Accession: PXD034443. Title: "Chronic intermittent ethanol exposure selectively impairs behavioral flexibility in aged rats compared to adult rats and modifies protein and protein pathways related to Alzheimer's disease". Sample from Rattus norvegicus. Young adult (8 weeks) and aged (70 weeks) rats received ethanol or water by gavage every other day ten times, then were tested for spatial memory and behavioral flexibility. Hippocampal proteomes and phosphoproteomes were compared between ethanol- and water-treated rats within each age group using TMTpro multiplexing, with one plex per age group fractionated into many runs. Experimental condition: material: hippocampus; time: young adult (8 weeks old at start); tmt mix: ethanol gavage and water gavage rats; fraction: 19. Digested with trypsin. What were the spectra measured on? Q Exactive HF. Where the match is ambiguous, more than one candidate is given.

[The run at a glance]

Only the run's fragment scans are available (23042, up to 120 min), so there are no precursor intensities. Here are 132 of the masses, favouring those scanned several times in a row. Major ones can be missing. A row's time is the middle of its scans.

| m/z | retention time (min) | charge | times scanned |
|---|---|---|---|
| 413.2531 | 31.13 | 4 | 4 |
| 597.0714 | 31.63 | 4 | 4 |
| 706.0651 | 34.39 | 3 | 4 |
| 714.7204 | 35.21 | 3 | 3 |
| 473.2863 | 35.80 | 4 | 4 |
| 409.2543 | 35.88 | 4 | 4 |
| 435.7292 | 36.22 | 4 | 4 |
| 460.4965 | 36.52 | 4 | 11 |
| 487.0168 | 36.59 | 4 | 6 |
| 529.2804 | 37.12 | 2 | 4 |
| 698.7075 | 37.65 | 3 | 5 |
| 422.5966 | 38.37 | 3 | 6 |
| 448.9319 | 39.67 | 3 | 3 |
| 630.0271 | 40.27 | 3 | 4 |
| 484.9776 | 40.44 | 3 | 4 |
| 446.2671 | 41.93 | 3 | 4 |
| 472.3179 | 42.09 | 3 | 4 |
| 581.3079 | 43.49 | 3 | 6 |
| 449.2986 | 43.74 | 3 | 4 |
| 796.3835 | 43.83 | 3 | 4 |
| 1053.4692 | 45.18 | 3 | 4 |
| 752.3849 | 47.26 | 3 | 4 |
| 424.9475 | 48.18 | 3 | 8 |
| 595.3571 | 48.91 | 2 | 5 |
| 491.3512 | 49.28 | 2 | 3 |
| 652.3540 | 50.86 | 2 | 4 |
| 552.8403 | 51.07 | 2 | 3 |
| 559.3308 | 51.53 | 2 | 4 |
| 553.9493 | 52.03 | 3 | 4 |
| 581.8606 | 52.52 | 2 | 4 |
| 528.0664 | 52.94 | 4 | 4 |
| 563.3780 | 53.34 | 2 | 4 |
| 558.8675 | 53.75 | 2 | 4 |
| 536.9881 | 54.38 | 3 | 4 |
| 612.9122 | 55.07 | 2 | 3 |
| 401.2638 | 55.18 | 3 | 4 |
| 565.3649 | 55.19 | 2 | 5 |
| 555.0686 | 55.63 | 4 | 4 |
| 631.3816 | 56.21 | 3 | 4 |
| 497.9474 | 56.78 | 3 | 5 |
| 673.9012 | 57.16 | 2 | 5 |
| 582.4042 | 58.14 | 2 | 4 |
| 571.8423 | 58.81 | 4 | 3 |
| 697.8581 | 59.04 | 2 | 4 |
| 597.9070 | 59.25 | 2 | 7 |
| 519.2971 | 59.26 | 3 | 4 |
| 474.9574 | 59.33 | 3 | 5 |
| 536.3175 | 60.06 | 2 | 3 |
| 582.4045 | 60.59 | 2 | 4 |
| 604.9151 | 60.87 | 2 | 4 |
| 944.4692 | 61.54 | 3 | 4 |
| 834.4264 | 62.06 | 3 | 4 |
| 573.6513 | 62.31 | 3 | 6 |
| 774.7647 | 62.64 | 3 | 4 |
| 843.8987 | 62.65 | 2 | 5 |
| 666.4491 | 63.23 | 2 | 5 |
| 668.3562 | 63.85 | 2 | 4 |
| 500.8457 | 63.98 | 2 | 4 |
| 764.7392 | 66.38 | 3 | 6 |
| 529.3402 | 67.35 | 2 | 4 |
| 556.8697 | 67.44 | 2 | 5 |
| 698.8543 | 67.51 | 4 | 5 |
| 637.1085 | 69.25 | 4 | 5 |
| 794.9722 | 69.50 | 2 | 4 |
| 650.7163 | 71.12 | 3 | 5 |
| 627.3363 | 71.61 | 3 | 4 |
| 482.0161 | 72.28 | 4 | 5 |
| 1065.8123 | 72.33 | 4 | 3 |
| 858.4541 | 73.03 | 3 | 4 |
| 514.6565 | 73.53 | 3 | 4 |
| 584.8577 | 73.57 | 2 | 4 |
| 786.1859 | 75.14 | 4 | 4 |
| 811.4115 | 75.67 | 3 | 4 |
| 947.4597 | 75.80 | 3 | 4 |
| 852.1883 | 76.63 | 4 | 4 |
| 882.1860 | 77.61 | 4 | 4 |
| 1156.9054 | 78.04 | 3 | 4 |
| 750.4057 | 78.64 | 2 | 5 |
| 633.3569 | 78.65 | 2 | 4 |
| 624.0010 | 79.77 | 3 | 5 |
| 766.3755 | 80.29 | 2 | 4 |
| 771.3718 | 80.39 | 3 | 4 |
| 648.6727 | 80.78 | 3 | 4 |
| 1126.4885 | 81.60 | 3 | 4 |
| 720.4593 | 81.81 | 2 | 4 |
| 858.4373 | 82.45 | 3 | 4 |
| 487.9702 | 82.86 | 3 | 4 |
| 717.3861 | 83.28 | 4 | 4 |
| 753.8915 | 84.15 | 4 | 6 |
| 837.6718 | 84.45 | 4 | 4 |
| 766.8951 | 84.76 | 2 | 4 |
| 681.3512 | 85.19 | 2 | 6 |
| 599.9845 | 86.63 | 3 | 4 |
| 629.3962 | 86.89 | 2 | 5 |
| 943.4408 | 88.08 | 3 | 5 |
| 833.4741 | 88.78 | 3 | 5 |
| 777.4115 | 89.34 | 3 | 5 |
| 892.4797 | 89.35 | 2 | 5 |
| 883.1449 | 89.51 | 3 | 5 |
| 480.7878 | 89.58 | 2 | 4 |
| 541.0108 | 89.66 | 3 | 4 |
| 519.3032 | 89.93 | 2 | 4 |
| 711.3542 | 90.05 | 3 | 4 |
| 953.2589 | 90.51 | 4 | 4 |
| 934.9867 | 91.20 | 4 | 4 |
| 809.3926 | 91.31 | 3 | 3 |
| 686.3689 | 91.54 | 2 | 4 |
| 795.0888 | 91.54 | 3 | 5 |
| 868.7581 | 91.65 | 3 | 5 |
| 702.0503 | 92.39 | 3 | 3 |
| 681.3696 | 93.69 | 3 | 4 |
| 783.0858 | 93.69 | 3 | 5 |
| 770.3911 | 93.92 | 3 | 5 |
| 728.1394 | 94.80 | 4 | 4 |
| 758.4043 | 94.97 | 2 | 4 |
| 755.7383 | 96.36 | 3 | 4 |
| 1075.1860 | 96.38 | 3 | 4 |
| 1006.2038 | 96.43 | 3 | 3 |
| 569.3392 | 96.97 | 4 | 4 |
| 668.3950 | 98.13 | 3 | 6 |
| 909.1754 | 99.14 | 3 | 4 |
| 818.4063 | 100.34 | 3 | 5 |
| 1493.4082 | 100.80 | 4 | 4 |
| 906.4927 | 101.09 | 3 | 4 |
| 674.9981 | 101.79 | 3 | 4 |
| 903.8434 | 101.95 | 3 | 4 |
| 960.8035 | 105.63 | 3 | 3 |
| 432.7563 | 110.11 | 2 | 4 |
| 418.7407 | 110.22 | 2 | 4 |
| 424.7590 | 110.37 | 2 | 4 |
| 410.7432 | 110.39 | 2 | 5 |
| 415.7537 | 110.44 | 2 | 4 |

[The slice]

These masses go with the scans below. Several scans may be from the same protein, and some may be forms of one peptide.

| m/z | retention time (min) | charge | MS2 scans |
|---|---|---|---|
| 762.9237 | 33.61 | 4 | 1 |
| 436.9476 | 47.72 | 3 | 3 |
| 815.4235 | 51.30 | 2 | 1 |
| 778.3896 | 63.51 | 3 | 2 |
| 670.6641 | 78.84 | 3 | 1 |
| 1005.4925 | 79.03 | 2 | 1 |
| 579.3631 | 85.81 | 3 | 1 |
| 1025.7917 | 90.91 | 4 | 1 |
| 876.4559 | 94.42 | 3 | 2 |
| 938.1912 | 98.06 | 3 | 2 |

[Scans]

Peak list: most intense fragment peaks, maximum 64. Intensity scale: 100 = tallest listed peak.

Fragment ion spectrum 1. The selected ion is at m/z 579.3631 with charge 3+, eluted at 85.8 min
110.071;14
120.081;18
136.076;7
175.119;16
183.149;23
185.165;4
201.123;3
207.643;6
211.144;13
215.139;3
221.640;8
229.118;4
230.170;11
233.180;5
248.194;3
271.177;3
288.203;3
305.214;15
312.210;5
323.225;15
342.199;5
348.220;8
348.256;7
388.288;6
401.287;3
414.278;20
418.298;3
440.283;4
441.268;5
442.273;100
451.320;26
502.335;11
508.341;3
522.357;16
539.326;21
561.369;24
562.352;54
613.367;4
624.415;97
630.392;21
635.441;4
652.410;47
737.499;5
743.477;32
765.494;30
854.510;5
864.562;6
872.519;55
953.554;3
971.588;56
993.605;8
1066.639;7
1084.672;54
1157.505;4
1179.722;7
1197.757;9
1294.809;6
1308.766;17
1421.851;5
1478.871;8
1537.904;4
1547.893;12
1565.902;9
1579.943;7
Annotated peaks:
175.119	y1+ +R
288.203	y2+ +I
401.287	y3+ +L
502.335	y4+ +T
630.392	y5+ +Q
743.477	y6+ +L
872.519	y7+ +E
971.588	y8+ +V
1084.672	y9+ +L
1197.757	y10+ +L
1294.809	y11+ +P
442.273	b1+ +(tmtpro)-H
221.640	b1++
539.326	b2+ +P
652.410	b3+ +L
765.494	b4+ +L
864.562	b5+ +V
993.605	b6+ +E
271.177	y2-NH3+
613.367	y5-NH3+
854.510	y7-H2O+
414.278	a1+
624.415	a3+
737.499	a4+
183.149	internal PL-CO
201.123	internal VE-CO
211.144	internal PL
215.139	internal TL
229.118	internal VE
110.071	immonium H
305.214	cleaved tag
Suggested sequence: (tmtpro)-HPLLVELQTLIR (99%)
Source protein: Dynein axonemal assembly factor 9 (Dnaaf9, A0ABK0LQG3)

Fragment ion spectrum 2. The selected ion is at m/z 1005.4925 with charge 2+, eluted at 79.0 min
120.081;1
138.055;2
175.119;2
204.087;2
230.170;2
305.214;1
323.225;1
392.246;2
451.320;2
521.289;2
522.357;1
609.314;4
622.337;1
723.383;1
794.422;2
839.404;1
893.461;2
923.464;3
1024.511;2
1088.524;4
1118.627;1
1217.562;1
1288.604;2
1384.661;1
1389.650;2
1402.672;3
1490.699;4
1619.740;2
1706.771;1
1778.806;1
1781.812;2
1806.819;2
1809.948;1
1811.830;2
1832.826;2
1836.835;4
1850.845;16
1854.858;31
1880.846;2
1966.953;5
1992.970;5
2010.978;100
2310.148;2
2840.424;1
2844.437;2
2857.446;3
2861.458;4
Annotated peaks:
175.119	y1+ +R
609.314	y4+ +WTF
839.404	y6+ +TE
392.246	b1+ +(tmtpro)-S
521.289	b2+ +E
622.337	b3+ +T
723.383	b4+ +T
794.422	b5+ +A
923.464	b6+ +E
1024.511	b7+ +T
120.081	immonium F
305.214	cleaved tag
Suggested sequence: (tmtpro)-SETTAETFTEWTFR (90%)
Source protein: Sodium channel regulatory subunit beta-1 (Scn1b, Q00954)

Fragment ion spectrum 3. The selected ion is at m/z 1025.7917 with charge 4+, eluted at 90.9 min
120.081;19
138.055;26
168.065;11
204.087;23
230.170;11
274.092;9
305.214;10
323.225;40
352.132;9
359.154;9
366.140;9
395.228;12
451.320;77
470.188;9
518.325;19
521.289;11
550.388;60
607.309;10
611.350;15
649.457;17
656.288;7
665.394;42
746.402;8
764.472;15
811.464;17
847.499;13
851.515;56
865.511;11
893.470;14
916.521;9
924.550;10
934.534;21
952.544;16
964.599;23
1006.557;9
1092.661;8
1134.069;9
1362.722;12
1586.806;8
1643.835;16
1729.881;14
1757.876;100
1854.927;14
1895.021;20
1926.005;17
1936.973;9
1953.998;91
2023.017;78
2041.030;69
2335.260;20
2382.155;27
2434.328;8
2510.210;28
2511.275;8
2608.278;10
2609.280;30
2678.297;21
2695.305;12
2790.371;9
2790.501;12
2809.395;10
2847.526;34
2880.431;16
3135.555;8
Annotated peaks:
451.320	y1+ +K(tmtpro)
550.388	y2+ +V
649.457	y3+ +V
851.515	y5+ +SD
964.599	y6+ +I
1092.661	y7+ +Q
521.289	b2+ +(tmtpro)-SE
746.402	b4+ +PQ
893.470	b5+ +F
1006.557	b6+ +I
1362.722	b9+ +QLD
1586.806	b11+ +SH
1643.835	b12+ +G
1757.876	b13+ +N
1854.927	b14+ +P
1953.998	b15+ +V
2041.030	b16+ +S
1134.069	b18++ +PE
2382.155	b19+ +D
2510.210	b20+ +Q
2609.280	b21+ +V
2809.395	b23+ +SL
2880.431	b24+ +A
1936.973	b15-NH3+
2023.017	b16-H2O+
2678.297	b22-H2O+
1729.881	a13+
1926.005	a15+
470.188	internal PEDQ
656.288	internal PEDQVS
120.081	immonium F
305.214	cleaved tag
Suggested sequence: (tmtpro)-SEPQFIQLDSHGNPVSPEDQVSLAQQISDVVK(tmtpro) (99%)
Source protein: Roundabout homolog 1 (Robo1, O55005)

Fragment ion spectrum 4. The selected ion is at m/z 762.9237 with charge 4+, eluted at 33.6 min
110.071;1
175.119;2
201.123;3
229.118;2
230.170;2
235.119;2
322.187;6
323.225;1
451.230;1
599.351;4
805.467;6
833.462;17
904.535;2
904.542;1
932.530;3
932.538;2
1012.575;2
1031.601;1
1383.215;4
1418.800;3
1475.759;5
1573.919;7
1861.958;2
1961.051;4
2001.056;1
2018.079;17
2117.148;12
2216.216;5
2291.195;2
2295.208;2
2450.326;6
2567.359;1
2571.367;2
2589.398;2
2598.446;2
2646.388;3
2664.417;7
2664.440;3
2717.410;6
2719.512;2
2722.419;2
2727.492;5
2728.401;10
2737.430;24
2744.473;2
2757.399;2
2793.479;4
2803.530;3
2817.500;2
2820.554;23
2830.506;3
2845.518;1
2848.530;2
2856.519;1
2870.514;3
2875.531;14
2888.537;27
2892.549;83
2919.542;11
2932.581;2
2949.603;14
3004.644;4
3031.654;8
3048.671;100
Annotated peaks:
175.119	y1+ +R
322.187	y2+ +F
451.230	y3+ +E
1012.575	y5+ +K(tmtpro)E
1573.919	y7+ +K(tmtpro)E
1961.051	y12+
2018.079	y13+ +G
2117.148	y14+ +V
2216.216	y15+ +V
2450.326	y17+ +PH
2719.512	y19+ +LR
2820.554	y20+ +T
2949.603	y21+ +E
229.118	b2+ +VE
599.351	b5+ +TLR
833.462	b7+ +PH
932.530	b8+ +V
1031.601	b9+ +V
1475.759	b15+
2598.446	b19+
2727.492	b20+ +E
2001.056	y13-NH3+
2589.398	y18-NH3+
2803.530	y20-NH3+
2932.581	y21-NH3+
201.123	a2+
805.467	a7+
904.535	a8+
3048.671	prec+
110.071	immonium H
Suggested sequence: VETLRPHVVGGGGTDK(tmtpro)EK(tmtpro)EEFR (99%)
Source protein: Serine/threonine-protein kinase MARK2 (Mark2, A0A8I5Y7M0)

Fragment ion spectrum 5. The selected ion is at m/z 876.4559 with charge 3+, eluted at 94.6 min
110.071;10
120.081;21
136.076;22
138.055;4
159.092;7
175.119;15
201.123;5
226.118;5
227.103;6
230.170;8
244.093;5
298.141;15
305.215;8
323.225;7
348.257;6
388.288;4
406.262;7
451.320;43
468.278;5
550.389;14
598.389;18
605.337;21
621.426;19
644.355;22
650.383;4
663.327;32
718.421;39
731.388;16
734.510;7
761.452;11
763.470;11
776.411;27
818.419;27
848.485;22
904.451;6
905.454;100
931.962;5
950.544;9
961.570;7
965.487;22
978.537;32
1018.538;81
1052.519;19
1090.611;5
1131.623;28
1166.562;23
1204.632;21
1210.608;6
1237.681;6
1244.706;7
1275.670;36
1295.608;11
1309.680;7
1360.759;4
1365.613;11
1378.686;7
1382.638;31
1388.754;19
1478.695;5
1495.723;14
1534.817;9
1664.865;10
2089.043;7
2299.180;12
Annotated peaks:
175.119	y1+ +R
644.355	y5+
731.388	y6+ +S
818.419	y7+ +S
965.487	y8+ +F
1052.519	y9+ +S
1166.562	y10+ +N
1295.608	y11+ +E
1382.638	y12+ +S
1495.723	y13+ +L
663.327	b3+ +(tmtpro)-NED
776.411	b4+ +I
905.454	b5+ +E
1018.538	b6+ +L
1131.623	b7+ +I
1244.706	b8+ +L
1365.613	y12-NH3+
1478.695	y13-NH3+
201.123	internal LS
226.118	internal PQ
244.093	internal EN
120.081	immonium F
305.215	cleaved tag
Suggested sequence: (tmtpro)-NEDIELILSENSFSSPQMLR selected as M+1 (90%)
Source protein: Dynein axonemal assembly factor 9 (Dnaaf9, A0ABK0LQG3)

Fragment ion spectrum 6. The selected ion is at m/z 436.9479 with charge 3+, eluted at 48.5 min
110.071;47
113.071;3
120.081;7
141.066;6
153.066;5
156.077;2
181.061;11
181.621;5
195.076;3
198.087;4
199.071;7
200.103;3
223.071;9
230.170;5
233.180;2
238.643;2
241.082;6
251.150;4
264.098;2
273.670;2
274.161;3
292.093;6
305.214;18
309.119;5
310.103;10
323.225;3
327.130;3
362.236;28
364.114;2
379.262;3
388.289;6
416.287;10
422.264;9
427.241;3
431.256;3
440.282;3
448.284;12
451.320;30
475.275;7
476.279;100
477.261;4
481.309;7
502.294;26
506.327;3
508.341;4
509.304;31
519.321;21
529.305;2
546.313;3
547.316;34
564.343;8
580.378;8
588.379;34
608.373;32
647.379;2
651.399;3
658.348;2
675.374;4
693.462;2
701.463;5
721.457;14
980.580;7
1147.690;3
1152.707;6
Annotated peaks: no assignments
Suggested sequence: unknown

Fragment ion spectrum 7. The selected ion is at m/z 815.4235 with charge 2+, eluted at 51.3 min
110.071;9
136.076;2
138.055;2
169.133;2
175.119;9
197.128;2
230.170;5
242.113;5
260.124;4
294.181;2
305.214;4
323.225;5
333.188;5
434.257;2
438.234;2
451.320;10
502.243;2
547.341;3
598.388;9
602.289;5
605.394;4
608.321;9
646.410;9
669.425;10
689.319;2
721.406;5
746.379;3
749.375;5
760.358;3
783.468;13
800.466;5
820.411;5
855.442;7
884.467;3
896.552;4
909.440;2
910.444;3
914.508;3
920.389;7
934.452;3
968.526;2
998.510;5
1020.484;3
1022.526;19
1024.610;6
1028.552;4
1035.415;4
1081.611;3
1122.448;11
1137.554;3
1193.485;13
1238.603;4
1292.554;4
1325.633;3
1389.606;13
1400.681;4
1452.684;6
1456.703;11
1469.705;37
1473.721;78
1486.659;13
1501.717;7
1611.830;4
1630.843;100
Annotated peaks:
175.119	y1+ +R
746.379	y8+
909.440	y9+ +Y
1022.526	y10+ +I
1137.554	y11+ +D
1238.603	y12+ +T
608.321	b3+ +(tmtpro)-STD
721.406	b4+ +I
884.467	b5+ +Y
998.510	b7+ +GG
136.076	immonium Y
305.214	cleaved tag
Suggested sequence: (tmtpro)-STDIYGGLSGAER (90%)
Source protein: RCG31274 (Klhdc7a, A6ITN4)

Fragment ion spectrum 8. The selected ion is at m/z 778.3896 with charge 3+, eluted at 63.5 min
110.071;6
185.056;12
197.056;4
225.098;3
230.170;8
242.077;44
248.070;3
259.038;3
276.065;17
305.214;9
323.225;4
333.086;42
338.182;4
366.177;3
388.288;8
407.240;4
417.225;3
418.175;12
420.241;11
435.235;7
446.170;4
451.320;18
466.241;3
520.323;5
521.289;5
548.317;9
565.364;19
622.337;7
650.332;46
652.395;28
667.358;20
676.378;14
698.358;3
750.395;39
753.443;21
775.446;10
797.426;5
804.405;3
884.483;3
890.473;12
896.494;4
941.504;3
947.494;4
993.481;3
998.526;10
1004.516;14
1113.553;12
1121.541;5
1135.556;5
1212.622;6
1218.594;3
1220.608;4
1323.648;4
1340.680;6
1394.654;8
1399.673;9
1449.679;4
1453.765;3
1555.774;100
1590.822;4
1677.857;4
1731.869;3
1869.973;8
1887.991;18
Annotated peaks:
451.320	y1+ +K(tmtpro)
565.364	y2+ +N
652.395	y3+ +S
753.443	y4+ +T
884.483	y5+ +M
941.504	y6+ +G
998.526	y7+ +G
1113.553	y8+ +D
1212.622	y9+ +V
1340.680	y10+ +Q
1453.765	y11+ +L
1590.822	y12+ +H
1677.857	y13+ +S
1887.991	y15+ +PL
276.065	b2+ +DC(cam)
333.086	b3+ +G
446.170	b4+ +I
993.481	b9+
1121.541	b10+ +Q
1220.608	b11+ +V
1449.679	b14+ +DGG
1323.648	y10-NH3+
1869.973	y15-H2O+
248.070	a2+
418.175	a4+
338.182	internal LSH
435.235	internal PLSH
466.241	internal SHLQ
548.317	internal PLSHL
676.378	internal PLSHLQ
110.071	immonium H
305.214	cleaved tag
Suggested sequence: DC(cam)GIPLSHLQVDGGMTSNK(tmtpro) (99%)
Source protein: Glycerol kinase (Gk, Q63060)

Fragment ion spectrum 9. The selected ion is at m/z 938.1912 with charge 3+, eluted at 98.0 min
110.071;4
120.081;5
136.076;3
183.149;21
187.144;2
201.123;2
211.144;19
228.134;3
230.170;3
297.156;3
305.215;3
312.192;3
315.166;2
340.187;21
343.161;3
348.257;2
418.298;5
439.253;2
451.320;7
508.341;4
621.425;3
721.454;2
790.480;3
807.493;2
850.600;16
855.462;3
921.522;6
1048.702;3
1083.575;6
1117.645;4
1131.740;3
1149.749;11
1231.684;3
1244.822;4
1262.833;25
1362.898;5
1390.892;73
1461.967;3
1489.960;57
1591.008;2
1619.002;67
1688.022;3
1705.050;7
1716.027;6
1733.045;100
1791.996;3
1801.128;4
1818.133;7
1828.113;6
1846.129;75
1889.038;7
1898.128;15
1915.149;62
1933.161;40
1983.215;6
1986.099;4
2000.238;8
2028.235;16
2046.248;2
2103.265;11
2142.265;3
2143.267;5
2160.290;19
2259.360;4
Annotated peaks:
451.320	y1+ +K(tmtpro)
721.454	y4+ +AAQ
790.480	b4+
921.522	b5+ +M
1117.645	b7+ +PV
1231.684	b9+ +GG
136.076	immonium Y
305.215	cleaved tag
Suggested sequence: (tmtpro)-VLIC(cam)MPVGGPELSLASYAAQK(tmtpro) (90%)
Source protein: Phosphatase and actin regulator 1 (Phactr1, P62024)

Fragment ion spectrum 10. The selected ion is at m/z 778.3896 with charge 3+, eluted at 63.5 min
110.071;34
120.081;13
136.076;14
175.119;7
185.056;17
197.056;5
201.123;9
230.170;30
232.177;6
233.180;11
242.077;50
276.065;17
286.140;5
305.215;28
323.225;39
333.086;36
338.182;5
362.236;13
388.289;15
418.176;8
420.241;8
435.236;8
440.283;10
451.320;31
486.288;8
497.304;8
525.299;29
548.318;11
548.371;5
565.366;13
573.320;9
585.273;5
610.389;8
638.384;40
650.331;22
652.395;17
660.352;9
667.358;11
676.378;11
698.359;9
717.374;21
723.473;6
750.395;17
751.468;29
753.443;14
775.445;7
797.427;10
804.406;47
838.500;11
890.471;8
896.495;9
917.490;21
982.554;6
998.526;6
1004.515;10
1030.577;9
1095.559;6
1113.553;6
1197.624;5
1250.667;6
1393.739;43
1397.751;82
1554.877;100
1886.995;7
The same precursor as scan 8 and at about the same time. Shared peaks include that scan's b2+, b3+, y1+, y2+, y3+, y4+, y7+ and y8+.
Annotated peaks:
451.320	y1+ +K(tmtpro)
565.366	y2+ +N
652.395	y3+ +S
753.443	y4+ +T
998.526	y7+ +GGM
1113.553	y8+ +D
276.065	b2+ +DC(cam)
333.086	b3+ +G
110.071	immonium H
305.215	cleaved tag
Suggested sequence: DC(cam)GIPLSHLQVDGGMTSNK(tmtpro) (90%)
Source protein: Glycerol kinase (Gk, Q63060)

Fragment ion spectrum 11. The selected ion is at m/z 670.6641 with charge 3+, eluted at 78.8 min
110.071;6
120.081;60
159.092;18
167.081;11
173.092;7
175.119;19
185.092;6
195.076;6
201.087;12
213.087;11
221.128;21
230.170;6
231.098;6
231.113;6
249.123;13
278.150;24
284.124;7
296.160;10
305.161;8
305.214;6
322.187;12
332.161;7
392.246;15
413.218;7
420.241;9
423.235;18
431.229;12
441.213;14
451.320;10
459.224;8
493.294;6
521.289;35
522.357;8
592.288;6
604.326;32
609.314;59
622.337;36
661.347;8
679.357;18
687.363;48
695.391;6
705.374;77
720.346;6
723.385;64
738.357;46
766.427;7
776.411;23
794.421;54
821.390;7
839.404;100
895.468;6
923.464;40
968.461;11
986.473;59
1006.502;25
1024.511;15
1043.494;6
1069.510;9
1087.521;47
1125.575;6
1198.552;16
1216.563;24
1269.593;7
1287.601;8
The same neutral mass as scan 2, at another charge and at about the same time. Shared peaks include that scan's b3+, b4+, b5+, b6+, b7+, y1+, y4+ and y6+.
Annotated peaks:
175.119	y1+ +R
322.187	y2+ +F
423.235	y3+ +T
609.314	y4+ +W
305.161	y4++
738.357	y5+ +E
839.404	y6+ +T
986.473	y7+ +F
1087.521	y8+ +T
1216.563	y9+ +E
1287.601	y10+ +A
392.246	b1+ +(tmtpro)-S
521.289	b2+ +E
622.337	b3+ +T
723.385	b4+ +T
794.421	b5+ +A
923.464	b6+ +E
1024.511	b7+ +T
592.288	y4-NH3+
720.346	y5-H2O+
821.390	y6-H2O+
968.461	y7-H2O+
1069.510	y8-H2O+
1198.552	y9-H2O+
1269.593	y10-H2O+
604.326	b3-H2O+
705.374	b4-H2O+
776.411	b5-H2O+
1006.502	b7-H2O+
493.294	a2+
695.391	a4+
766.427	a5+
895.468	a6+
173.092	internal TA
201.087	internal AE
213.087	internal ET-H2O
221.128	internal TF-CO
231.098	internal ET
231.113	internal TF-H2O
249.123	internal TF
120.081	immonium F
159.092	immonium W
305.214	cleaved tag
Suggested sequence: (tmtpro)-SETTAETFTEWTFR (99%)
Source protein: Sodium channel regulatory subunit beta-1 (Scn1b, Q00954)

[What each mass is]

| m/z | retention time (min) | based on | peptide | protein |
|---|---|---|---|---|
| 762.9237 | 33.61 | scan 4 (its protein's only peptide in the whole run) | VETLRPHVVGGGGTDK(tmtpro)EK(tmtpro)EEFR | Mark2 (rests on one peptide) |
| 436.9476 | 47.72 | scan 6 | not assigned | - |
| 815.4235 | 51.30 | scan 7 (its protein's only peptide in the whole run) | (tmtpro)-STDIYGGLSGAER | Klhdc7a (rests on one peptide) |
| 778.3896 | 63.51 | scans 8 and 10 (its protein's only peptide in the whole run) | DC(cam)GIPLSHLQVDGGMTSNK(tmtpro) | Gk (rests on one peptide) |
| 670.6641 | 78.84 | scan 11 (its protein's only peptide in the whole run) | (tmtpro)-SETTAETFTEWTFR | Scn1b (rests on one peptide) |
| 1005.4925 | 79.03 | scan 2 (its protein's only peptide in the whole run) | (tmtpro)-SETTAETFTEWTFR | Scn1b (rests on one peptide) |
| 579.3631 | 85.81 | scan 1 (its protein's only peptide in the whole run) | (tmtpro)-HPLLVELQTLIR | Dnaaf9 (rests on one peptide) |
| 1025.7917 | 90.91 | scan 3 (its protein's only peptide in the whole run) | (tmtpro)-SEPQFIQLDSHGNPVSPEDQVSLAQQISDVVK(tmtpro) | Robo1 (rests on one peptide) |
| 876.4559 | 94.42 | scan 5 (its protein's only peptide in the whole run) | (tmtpro)-NEDIELILSENSFSSPQMLR selected as M+1 | Dnaaf9 (rests on one peptide) |
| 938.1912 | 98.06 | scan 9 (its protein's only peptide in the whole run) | (tmtpro)-VLIC(cam)MPVGGPELSLASYAAQK(tmtpro) | Phactr1 (rests on one peptide) |

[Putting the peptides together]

- Scans 1 and 5: 2 peptides of Dynein axonemal assembly factor 9 (Dnaaf9, A0ABK0LQG3). These scans cover residues 899-910 and 929-948 of its 1187 residues.